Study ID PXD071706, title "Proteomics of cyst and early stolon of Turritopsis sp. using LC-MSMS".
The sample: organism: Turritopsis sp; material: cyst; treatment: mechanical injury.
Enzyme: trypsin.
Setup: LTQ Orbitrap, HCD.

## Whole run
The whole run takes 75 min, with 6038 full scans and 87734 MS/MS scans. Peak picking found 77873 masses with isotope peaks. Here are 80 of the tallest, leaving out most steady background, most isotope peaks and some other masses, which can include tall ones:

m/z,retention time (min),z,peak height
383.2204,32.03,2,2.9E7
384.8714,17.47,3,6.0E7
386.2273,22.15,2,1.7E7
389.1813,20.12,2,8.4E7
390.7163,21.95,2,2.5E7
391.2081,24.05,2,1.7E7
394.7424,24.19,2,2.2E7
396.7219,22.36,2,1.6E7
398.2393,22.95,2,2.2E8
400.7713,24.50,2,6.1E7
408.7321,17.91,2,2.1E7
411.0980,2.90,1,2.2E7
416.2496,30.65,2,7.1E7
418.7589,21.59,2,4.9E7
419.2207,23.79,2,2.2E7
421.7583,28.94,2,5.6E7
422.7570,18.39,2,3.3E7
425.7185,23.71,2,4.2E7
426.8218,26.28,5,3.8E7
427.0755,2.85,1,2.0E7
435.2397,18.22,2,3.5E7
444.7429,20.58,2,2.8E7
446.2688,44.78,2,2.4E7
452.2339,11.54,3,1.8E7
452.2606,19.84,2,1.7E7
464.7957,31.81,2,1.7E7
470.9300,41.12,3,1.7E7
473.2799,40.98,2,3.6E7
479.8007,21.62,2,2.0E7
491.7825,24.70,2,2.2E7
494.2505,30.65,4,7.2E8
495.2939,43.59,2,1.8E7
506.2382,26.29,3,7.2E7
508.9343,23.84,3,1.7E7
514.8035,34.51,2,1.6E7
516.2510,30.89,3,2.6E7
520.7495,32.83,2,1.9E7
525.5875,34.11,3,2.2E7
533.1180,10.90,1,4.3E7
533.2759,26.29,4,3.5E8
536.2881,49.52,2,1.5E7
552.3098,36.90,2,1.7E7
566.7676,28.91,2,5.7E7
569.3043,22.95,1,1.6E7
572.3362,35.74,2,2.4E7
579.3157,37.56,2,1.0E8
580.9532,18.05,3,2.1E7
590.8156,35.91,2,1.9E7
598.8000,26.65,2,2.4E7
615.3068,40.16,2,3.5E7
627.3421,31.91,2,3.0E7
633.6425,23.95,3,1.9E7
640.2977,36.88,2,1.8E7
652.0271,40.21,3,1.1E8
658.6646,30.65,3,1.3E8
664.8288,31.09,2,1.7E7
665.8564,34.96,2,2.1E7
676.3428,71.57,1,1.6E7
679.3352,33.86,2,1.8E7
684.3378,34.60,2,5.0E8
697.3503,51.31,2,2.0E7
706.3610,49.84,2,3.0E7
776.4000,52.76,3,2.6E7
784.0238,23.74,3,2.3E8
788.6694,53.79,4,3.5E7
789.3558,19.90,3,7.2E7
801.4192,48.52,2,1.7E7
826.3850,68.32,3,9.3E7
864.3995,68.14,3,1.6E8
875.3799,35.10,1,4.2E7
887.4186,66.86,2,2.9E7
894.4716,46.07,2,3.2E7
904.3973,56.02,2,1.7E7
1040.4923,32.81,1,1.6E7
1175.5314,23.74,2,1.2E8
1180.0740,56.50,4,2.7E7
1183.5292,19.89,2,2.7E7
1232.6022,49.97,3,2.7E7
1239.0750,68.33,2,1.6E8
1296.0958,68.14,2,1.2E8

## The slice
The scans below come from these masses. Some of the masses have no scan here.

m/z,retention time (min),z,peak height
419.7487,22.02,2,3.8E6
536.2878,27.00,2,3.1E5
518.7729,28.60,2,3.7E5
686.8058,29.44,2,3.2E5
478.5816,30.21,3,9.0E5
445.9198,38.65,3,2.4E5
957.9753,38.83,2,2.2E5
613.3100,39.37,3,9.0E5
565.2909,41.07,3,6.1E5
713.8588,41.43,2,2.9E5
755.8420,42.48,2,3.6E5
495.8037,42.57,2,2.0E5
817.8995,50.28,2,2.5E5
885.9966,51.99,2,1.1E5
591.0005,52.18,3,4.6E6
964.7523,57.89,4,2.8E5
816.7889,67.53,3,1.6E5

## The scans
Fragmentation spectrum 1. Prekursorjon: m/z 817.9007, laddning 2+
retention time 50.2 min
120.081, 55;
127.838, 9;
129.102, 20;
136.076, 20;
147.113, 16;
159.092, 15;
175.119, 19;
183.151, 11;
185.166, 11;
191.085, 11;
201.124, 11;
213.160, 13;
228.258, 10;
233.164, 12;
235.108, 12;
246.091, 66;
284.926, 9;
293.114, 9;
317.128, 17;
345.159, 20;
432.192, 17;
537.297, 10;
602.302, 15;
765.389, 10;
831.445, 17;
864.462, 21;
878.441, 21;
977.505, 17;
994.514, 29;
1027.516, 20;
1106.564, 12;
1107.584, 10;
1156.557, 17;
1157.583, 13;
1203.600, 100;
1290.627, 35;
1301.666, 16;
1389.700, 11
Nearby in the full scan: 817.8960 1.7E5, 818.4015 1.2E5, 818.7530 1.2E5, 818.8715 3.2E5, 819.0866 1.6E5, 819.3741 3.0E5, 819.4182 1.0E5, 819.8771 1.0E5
Marked peaks:
y1: 175.119
y7: 878.441
y8: 977.505
y10: 1203.600
y10++: 602.302
y11: 1290.627
y12: 1389.700
b2: 246.091
b3: 345.159
b4: 432.192
imm F: 120.081
Putative peptide: MNVSPEVNFEELAR (99%)

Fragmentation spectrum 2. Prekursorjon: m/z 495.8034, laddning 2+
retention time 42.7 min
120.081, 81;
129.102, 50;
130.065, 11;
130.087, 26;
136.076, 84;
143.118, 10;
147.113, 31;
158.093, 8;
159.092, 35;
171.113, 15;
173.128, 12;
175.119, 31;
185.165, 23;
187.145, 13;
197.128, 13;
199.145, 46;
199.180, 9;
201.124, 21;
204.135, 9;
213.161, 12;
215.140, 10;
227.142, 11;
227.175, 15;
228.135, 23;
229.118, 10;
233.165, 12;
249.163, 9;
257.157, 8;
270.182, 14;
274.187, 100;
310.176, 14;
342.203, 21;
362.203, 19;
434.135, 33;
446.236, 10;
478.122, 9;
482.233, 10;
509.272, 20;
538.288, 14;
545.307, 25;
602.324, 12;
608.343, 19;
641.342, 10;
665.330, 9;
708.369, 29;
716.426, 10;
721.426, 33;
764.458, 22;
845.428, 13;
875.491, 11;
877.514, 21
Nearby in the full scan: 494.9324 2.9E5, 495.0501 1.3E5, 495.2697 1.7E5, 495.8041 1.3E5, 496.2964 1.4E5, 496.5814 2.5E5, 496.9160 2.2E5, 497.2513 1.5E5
Marked peaks: nothing assigned
Putative peptide: unknown

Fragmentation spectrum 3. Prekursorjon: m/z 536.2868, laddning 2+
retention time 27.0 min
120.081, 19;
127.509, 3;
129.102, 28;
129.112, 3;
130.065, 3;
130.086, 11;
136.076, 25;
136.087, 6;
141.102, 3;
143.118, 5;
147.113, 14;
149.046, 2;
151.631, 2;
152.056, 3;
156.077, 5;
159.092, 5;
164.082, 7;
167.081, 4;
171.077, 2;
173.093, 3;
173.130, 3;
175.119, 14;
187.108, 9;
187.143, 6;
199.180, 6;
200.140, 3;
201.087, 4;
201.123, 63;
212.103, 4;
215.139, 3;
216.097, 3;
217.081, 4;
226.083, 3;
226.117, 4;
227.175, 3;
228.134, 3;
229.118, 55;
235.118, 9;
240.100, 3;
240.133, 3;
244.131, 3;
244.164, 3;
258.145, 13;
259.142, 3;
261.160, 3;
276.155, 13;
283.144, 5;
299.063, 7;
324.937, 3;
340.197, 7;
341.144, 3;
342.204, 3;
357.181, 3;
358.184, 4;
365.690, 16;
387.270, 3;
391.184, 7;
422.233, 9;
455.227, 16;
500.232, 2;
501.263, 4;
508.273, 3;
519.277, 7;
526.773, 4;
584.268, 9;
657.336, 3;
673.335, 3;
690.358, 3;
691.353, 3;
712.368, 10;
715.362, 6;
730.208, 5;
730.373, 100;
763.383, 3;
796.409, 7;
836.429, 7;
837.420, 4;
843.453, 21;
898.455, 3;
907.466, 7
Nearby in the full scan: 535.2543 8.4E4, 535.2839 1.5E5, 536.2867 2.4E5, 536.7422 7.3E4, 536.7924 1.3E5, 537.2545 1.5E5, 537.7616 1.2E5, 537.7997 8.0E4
Marked peaks:
y1: 147.113
y2: 276.155
y3: 391.184
y4: 519.277
y6: 730.373
y6++: 365.690
y7: 843.453
y7++: 422.233
b2: 229.118
b3: 342.204
y1-H2O: 129.102
y1-NH3: 130.086
y2-H2O: 258.145
y4-H2O: 501.263
y6-H2O: 712.368
y6-NH3++: 357.181
a2: 201.123
int(II-CO): 199.180
int(PN): 212.103
int(II): 227.175
int(KD): 244.131
int(PNK): 340.197
int(PNKD): 455.227
int(PNKDE): 584.268
Putative peptide: DIIPNKDEK (99%)

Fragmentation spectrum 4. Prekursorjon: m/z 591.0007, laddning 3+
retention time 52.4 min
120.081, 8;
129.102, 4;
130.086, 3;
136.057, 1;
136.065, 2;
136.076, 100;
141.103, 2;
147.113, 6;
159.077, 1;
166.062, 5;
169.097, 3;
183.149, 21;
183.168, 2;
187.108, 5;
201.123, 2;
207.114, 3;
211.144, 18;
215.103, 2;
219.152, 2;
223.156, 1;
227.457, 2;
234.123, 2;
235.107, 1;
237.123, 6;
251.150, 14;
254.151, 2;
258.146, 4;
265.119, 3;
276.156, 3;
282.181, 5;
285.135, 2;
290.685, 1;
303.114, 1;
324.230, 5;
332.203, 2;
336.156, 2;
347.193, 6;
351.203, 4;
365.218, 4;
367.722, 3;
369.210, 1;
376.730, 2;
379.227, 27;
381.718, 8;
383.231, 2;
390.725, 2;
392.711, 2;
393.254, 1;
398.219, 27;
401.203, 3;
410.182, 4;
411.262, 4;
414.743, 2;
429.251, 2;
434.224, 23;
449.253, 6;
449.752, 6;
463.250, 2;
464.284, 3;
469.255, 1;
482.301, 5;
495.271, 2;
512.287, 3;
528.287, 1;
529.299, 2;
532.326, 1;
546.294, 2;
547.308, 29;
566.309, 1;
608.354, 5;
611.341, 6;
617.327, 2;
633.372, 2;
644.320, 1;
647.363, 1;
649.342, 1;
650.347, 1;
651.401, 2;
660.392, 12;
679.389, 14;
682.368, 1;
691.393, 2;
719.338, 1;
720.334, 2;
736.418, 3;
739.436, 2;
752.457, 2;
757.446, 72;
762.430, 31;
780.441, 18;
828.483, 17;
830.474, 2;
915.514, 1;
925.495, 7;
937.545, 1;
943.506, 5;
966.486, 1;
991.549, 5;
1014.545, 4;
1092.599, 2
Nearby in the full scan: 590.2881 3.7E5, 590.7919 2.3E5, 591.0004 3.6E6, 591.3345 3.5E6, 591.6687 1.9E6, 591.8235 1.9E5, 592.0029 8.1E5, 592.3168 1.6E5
Marked peaks:
y1: 147.113
y2: 276.156
y3: 347.193
y4: 434.224
y5: 547.308
y6: 660.392
y7: 757.446
y7++: 379.227
y8: 828.483
y8++: 414.743
y9: 991.549
y10: 1092.599
b2: 251.150
b3: 398.219
b4: 495.271
b5: 608.354
b6: 679.389
b7: 780.441
b7++: 390.725
b8: 943.506
b9: 1014.545
y1-H2O: 129.102
y1-NH3: 130.086
y2-H2O: 258.146
y5-H2O: 529.299
y7-H2O: 739.436
b7-H2O: 762.430
b7-H2O++: 381.718
b8-H2O: 925.495
b8-H2O++: 463.250
a2: 223.156
a6: 651.401
a8: 915.514
int(AP-CO): 141.103
int(SA): 159.077
int(AP): 169.097
int(PL-CO): 183.149
int(IS): 201.123
int(YA-CO): 207.114
int(PL): 211.144
int(YA): 235.107
int(TY-CO): 237.123
int(TY): 265.119
int(PLA): 282.181
int(HF): 285.135
int(PII): 324.230
int(ATY): 336.156
int(PLAT): 383.231
int(ISAE): 401.203
int(PIIS): 411.262
int(FPLA): 429.251
int(PIISA): 482.301
int(PLATY): 546.294
int(PIISAE): 611.341
int(PLATYA): 617.327
imm F: 120.081
imm Y: 136.076
Putative peptide: IHFPLATYAPIISAEK (99%)

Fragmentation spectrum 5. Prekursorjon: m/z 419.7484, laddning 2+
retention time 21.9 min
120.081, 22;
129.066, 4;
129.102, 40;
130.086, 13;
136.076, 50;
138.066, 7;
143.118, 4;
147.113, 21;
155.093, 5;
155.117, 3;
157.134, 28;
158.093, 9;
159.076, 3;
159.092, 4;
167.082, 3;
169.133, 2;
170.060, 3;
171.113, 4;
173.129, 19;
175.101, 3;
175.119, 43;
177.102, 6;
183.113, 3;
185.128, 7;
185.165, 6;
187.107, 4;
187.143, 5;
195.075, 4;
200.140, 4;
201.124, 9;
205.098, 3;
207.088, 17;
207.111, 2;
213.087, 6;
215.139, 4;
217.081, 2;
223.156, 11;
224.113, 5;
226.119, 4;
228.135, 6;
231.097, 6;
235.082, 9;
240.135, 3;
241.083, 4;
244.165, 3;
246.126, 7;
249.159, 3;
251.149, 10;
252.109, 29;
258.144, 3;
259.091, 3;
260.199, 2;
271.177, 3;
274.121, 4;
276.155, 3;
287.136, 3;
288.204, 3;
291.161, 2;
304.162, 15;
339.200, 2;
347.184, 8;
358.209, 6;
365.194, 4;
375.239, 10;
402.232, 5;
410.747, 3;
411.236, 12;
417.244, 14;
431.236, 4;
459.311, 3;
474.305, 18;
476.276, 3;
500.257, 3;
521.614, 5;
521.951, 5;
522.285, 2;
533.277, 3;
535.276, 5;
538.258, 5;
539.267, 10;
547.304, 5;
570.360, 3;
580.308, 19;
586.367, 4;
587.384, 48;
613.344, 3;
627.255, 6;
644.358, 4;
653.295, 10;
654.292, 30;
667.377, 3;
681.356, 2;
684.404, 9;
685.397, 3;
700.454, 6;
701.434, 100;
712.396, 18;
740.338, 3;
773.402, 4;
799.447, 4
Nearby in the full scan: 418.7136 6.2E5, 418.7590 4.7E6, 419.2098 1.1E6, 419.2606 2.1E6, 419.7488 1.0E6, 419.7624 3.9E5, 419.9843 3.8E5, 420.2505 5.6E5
Marked peaks:
y1: 175.119
y2: 288.204
y3: 375.239
y4: 474.305
y5: 587.384
y6: 701.434
b2: 252.109
b3: 365.194
b5++: 276.155
y1-NH3: 158.093
y2-NH3: 271.177
y3-NH3: 358.209
y5-NH3: 570.360
y6-NH3: 684.404
b2-NH3: 235.082
b3-H2O: 347.184
b5-H2O: 533.277
a2: 224.113
prec-H2O++: 410.747
prec-NH3++: 411.236
Putative peptide: HNLVSLR (95%)

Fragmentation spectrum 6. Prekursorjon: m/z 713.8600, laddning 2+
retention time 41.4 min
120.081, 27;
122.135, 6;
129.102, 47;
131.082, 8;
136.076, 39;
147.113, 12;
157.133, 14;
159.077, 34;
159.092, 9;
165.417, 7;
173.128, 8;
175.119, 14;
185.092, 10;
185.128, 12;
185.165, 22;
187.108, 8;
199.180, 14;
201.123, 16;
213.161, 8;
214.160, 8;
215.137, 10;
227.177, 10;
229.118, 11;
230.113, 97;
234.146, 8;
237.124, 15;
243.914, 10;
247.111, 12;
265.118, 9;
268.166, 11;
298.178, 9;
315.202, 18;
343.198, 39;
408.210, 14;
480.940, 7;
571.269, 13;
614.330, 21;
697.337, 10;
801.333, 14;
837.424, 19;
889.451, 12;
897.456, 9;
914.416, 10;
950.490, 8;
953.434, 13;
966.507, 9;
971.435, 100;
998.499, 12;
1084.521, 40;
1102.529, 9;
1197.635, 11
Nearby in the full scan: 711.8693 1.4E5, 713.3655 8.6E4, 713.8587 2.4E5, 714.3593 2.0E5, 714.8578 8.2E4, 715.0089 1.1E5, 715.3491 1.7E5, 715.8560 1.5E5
Marked peaks:
y1: 147.113
y2: 234.146
y4: 408.210
y5: 571.269
y7: 801.333
y8: 914.416
y9: 971.435
y10: 1084.521
b2: 159.077
b3: 230.113
b4: 343.198
y1-H2O: 129.102
y9-H2O: 953.434
a2: 131.082
a4: 315.202
int(AL-CO): 157.133
int(AL): 185.128
int(LL-CO): 199.180
int(ID-CO): 201.123
int(LL): 227.177
int(ID): 229.118
imm Y: 136.076
Putative peptide: SAALLGIDDYSSSK (99%)

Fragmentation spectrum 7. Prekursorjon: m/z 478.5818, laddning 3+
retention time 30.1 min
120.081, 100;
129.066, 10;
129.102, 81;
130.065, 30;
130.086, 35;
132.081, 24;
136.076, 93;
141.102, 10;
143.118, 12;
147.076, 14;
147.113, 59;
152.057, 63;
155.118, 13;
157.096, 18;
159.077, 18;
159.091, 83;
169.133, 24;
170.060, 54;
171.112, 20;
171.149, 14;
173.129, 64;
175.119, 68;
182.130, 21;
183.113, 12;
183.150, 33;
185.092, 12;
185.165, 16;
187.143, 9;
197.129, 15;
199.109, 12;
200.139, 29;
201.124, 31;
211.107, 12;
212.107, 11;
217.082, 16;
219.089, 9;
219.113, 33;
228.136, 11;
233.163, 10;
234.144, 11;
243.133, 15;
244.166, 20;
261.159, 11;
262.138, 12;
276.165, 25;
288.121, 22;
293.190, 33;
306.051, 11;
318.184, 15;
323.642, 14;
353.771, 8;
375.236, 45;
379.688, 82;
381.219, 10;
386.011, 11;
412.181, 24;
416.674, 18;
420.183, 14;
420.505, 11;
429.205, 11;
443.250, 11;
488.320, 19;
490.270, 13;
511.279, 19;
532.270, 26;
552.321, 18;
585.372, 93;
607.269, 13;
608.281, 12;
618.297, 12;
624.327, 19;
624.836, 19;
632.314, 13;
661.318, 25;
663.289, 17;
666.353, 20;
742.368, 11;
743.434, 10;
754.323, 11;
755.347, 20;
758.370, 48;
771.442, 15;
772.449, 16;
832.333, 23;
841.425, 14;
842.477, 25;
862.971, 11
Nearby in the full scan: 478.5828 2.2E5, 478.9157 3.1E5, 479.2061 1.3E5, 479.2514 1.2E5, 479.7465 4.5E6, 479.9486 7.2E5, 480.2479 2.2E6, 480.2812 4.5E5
Marked peaks:
y1: 175.119
y2: 276.165
y3: 375.236
y4: 488.320
y5: 585.372
y5++: 293.190
y7: 771.442
y8: 842.477
y9++: 490.270
y12++: 624.327
b5-NH3++: 288.121
b6-NH3++: 323.642
b8-NH3: 832.333
b8-NH3++: 416.674
imm W: 159.091
Putative peptide: WGPNHAADPIVTR (99%)

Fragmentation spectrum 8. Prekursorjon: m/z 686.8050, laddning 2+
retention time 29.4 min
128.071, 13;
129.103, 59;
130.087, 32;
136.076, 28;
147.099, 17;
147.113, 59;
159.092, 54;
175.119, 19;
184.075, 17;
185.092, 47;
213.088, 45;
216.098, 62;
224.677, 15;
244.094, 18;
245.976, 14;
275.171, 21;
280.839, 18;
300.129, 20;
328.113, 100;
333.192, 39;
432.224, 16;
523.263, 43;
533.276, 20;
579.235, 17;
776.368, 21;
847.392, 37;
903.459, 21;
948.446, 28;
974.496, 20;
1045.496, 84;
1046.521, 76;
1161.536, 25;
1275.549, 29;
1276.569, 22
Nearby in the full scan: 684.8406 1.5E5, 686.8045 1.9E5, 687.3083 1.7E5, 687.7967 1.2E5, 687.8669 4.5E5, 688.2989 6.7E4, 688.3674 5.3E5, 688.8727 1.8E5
Marked peaks:
y1: 147.113
y2: 333.192
y4: 533.276
y6: 776.368
y7: 847.392
y8: 948.446
y9: 1045.496
y11: 1275.549
b2: 213.088
b3: 328.113
y1-H2O: 129.103
y1-NH3: 130.087
b6-H2O: 579.235
a2: 185.092
int(QD-CO): 216.098
int(QD): 244.094
imm W: 159.092
Putative peptide: PDDPTAQDAEWK (99%)

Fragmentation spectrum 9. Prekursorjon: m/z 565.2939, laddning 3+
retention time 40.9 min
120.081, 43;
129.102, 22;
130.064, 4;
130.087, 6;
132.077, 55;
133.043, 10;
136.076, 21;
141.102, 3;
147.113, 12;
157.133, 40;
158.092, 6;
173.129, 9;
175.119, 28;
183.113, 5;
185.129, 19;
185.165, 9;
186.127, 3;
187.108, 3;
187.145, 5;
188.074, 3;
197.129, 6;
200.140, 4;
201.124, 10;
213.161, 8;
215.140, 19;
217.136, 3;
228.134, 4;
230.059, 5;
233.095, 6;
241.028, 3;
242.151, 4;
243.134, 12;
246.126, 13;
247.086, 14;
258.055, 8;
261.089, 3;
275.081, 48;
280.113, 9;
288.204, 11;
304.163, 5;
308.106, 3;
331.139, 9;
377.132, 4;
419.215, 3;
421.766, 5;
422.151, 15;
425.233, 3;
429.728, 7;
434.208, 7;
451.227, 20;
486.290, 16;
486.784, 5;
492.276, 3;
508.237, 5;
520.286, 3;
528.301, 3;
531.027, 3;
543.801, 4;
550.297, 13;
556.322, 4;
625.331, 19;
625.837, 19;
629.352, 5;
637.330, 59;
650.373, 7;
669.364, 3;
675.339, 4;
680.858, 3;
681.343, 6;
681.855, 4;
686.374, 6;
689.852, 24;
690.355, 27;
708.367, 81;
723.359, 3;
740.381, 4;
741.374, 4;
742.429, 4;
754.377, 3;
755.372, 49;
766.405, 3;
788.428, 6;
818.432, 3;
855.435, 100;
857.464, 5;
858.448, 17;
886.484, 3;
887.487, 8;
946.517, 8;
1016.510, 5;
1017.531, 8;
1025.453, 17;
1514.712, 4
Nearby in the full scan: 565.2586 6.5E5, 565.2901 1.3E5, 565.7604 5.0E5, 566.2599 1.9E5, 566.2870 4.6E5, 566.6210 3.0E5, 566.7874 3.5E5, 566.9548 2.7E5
Marked peaks:
y1: 175.119
y2: 288.204
y7++: 421.766
y8++: 486.290
y9++: 543.801
y10++: 625.331
y11++: 689.852
y12++: 755.372
b2: 185.129
y1-NH3: 158.092
y3-H2O++: 186.127
y11-NH3++: 681.343
a2: 157.133
imm Y: 136.076
y10++ M+1: 625.837
y11++ M+1: 690.355
Putative peptide: ALMEYDESLRPTLR (99%)

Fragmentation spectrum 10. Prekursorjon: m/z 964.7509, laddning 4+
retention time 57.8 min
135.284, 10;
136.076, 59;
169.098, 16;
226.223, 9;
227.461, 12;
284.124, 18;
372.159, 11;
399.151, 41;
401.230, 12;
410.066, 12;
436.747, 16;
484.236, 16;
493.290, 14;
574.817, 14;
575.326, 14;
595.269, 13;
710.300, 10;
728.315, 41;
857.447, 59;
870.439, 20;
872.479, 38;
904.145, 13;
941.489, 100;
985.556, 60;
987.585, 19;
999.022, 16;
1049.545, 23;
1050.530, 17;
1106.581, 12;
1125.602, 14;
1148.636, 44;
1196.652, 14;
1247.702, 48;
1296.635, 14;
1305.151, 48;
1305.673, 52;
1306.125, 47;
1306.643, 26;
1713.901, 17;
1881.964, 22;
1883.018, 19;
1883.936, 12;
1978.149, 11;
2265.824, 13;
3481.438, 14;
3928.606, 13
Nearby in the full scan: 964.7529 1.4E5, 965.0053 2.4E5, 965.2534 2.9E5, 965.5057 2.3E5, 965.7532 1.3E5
Marked peaks:
y10: 1125.602
y11: 1196.652
y16: 1713.901
y16++: 857.447
y18: 1881.964
y18++: 941.489
y19++: 999.022
y20++: 1049.545
y25++: 1305.151
y25+++: 870.439
b8++: 401.230
b9: 872.479
b9++: 436.747
b10: 985.556
b10++: 493.290
b11: 1148.636
b11++: 574.817
b12: 1247.702
y25-NH3++: 1296.635
b2-NH3: 169.098
int(PAD): 284.124
int(PADD): 399.151
imm Y: 136.076
Putative peptide: KGSITSVQAIYVPADDLTDPAPATTFAHLDANTVLSR (90%)

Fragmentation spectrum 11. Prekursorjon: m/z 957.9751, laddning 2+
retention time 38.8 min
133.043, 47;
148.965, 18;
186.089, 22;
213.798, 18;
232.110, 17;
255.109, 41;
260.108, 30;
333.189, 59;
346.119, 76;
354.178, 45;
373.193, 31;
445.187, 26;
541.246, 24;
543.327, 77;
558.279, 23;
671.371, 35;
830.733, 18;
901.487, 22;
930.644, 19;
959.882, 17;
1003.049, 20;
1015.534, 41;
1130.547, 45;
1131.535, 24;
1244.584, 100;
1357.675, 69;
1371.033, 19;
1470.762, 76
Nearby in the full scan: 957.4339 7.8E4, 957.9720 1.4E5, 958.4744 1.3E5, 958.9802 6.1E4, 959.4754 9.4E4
Marked peaks:
y3: 333.189
y5: 543.327
y8: 901.487
y9: 1015.534
y10: 1130.547
y11: 1244.584
y12: 1357.675
y13: 1470.762
b2: 186.089
b3: 346.119
b4: 445.187
b5: 558.279
b5-NH3: 541.246
int(C[+57.0215]V-CO): 232.110
int(C[+57.0215]V): 260.108
int(C[+57.0215]VL): 373.193
imm C(cam): 133.043
Putative peptide: NAC[+57.0215]VLLNDNTEQPIGTR (99%)

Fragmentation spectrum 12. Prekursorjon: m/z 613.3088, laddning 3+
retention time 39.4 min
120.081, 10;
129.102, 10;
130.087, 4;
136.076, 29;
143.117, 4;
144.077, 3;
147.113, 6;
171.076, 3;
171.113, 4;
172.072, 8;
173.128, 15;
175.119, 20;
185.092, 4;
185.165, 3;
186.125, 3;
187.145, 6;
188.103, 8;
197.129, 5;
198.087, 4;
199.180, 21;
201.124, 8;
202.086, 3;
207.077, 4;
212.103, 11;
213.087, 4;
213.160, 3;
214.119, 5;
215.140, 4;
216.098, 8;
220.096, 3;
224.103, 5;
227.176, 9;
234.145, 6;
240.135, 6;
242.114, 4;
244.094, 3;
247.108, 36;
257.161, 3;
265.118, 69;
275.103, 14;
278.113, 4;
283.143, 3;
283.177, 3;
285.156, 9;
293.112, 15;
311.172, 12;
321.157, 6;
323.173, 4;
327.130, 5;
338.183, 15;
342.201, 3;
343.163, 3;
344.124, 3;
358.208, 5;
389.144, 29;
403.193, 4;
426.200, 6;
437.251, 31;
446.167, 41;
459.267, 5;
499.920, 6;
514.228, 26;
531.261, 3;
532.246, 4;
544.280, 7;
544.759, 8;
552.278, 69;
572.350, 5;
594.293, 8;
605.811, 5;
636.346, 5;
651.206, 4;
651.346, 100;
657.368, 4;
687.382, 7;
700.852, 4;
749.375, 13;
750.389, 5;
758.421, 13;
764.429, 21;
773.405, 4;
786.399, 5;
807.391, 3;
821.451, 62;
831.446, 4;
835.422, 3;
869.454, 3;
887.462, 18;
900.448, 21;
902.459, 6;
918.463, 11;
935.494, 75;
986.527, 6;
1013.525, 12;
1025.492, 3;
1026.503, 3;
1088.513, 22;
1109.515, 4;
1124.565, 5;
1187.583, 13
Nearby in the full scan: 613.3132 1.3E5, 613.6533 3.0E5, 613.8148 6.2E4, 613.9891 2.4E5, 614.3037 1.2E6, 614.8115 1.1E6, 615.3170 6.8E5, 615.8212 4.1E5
Marked peaks:
y1: 147.113
y2: 234.145
b2: 244.094
b9: 1088.513
b9++: 544.759
b10: 1187.583
b10++: 594.293
y1-H2O: 129.102
y1-NH3: 130.087
b3-H2O: 327.130
a2: 216.098
Putative peptide: QDTRKDTWGVVSSGSSK (90%)

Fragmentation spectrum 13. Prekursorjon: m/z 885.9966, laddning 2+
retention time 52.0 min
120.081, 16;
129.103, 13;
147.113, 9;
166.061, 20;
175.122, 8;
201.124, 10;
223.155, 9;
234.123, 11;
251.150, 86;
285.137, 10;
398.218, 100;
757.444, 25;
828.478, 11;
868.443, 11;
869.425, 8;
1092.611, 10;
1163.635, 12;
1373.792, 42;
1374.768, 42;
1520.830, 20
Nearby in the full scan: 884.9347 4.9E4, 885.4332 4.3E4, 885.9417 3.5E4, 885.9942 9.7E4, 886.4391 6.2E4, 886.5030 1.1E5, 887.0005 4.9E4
The same neutral mass as scan 4, in a different charge state and at about the same time. Recurring here: scan 4's b2, b3, y1, y7, y8 and y10.
Marked peaks:
y1: 147.113
y7: 757.444
y8: 828.478
y10: 1092.611
y11: 1163.635
y13: 1373.792
y14: 1520.830
b2: 251.150
b3: 398.218
y1-H2O: 129.103
a2: 223.155
int(IS): 201.124
int(HF): 285.137
imm F: 120.081
Putative peptide: IHFPLATYAPIISAEK (90%)

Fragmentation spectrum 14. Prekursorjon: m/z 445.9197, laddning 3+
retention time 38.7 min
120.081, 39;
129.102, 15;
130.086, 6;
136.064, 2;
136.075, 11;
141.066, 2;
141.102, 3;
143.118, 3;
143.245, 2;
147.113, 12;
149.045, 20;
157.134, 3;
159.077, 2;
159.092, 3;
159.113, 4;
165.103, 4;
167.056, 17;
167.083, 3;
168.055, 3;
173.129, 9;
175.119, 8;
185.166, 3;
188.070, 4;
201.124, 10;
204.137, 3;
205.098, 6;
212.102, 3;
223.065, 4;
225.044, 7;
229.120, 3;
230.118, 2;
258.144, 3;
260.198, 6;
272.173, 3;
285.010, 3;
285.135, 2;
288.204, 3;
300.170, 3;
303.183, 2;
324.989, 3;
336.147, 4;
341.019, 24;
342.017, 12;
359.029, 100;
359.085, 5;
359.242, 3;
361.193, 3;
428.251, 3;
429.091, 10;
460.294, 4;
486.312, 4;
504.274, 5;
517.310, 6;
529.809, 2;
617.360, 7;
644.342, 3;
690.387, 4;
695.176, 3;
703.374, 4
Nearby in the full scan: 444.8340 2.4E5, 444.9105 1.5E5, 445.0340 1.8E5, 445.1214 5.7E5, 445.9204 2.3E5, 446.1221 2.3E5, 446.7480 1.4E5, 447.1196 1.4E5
Marked peaks:
y1: 175.119
y2: 288.204
y3: 359.242
y4: 460.294
y5: 517.310
y7: 703.374
b4: 486.312
imm F: 120.081
Putative peptide: KPLFFGEGTALR (99%)

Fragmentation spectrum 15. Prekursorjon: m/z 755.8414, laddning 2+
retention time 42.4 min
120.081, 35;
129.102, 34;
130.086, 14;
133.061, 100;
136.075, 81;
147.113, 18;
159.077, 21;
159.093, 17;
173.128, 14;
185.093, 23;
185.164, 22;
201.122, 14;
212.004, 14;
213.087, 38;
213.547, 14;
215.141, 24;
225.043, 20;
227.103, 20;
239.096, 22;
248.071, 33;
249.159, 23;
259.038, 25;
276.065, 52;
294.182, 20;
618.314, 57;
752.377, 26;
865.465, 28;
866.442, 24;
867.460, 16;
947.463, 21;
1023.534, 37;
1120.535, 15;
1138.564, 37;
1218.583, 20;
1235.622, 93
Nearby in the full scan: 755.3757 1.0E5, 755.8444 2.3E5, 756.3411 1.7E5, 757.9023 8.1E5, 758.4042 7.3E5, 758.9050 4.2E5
Marked peaks:
y1: 147.113
y2: 294.182
y6: 752.377
y7: 865.465
y9: 1023.534
y10: 1138.564
y11: 1235.622
y11++: 618.314
b2: 276.065
y1-H2O: 129.102
y1-NH3: 130.086
y10-H2O: 1120.535
y11-NH3: 1218.583
a2: 248.071
int(GT): 159.077
int(TV-CO): 173.128
int(PD-CO): 185.093
int(TV): 201.122
int(PD): 213.087
int(TL): 215.141
imm F: 120.081
Putative peptide: DC[+57.0215]PDGTLTVEEFK (99%)

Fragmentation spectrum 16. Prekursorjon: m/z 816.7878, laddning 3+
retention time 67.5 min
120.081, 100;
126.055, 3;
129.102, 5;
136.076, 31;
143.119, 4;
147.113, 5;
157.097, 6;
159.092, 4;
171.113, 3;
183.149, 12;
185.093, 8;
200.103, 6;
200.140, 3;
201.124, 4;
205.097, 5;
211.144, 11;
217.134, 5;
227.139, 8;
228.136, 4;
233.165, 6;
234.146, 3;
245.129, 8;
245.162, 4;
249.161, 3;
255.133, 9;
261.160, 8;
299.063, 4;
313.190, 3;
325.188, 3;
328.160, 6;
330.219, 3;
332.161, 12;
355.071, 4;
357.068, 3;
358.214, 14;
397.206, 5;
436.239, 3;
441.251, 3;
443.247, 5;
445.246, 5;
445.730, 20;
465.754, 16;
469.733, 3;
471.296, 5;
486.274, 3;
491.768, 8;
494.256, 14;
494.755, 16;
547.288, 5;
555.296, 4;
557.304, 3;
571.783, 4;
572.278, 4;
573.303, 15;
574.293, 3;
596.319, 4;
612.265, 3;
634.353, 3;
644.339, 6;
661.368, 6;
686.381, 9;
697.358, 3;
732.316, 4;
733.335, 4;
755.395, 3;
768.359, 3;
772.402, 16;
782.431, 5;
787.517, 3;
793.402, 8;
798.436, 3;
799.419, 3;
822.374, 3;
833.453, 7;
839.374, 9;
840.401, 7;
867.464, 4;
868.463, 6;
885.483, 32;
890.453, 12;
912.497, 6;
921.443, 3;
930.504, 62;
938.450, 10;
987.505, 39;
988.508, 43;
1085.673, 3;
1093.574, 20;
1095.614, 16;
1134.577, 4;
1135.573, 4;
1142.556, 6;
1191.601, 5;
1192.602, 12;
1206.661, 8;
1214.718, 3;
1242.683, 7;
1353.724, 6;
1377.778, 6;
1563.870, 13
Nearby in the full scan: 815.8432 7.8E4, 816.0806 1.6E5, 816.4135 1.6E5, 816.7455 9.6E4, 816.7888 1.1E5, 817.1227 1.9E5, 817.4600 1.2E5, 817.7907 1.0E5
Marked peaks:
y1: 147.113
y2: 234.146
y4: 436.239
y6: 686.381
y7: 833.453
y8: 930.504
y8++: 465.754
y9: 1093.574
y9++: 547.288
y10: 1206.661
y11: 1353.724
y13: 1563.870
y13++: 782.431
b2: 185.093
b3: 332.161
b4: 445.246
b5: 573.303
b6: 644.339
b7: 772.402
b8: 885.483
b10: 1095.614
b11: 1242.683
y1-H2O: 129.102
y3-H2O++: 159.092
y8-H2O: 912.497
b5-H2O: 555.296
b8-H2O: 867.464
b8-NH3: 868.463
a2: 157.097
int(IP-CO): 183.149
int(QA): 200.103
int(IP): 211.144
int(PF-CO): 217.134
int(FL-CO): 233.165
int(PF): 245.129
int(FL): 261.160
int(QAQ): 328.160
int(PFL): 358.214
int(IPLF): 471.296
int(PFLQ): 486.274
int(PFLHT): 596.319
imm F: 120.081
imm Y: 136.076
Putative peptide: SPFLQAQIPLFLYPFLHTTSK (99%)

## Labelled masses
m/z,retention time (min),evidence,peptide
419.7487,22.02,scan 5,HNLVSLR
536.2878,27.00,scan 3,DIIPNKDEK
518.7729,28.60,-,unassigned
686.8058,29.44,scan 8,PDDPTAQDAEWK
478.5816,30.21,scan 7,WGPNHAADPIVTR
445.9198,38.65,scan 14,KPLFFGEGTALR
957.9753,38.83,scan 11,NAC[+57.0215]VLLNDNTEQPIGTR
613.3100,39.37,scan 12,QDTRKDTWGVVSSGSSK
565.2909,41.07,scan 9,ALMEYDESLRPTLR
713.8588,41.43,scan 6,SAALLGIDDYSSSK
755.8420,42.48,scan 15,DC[+57.0215]PDGTLTVEEFK
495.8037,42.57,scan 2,unassigned
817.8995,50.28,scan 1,MNVSPEVNFEELAR
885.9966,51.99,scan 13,IHFPLATYAPIISAEK
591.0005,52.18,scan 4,IHFPLATYAPIISAEK
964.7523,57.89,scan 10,KGSITSVQAIYVPADDLTDPAPATTFAHLDANTVLSR
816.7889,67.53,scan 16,SPFLQAQIPLFLYPFLHTTSK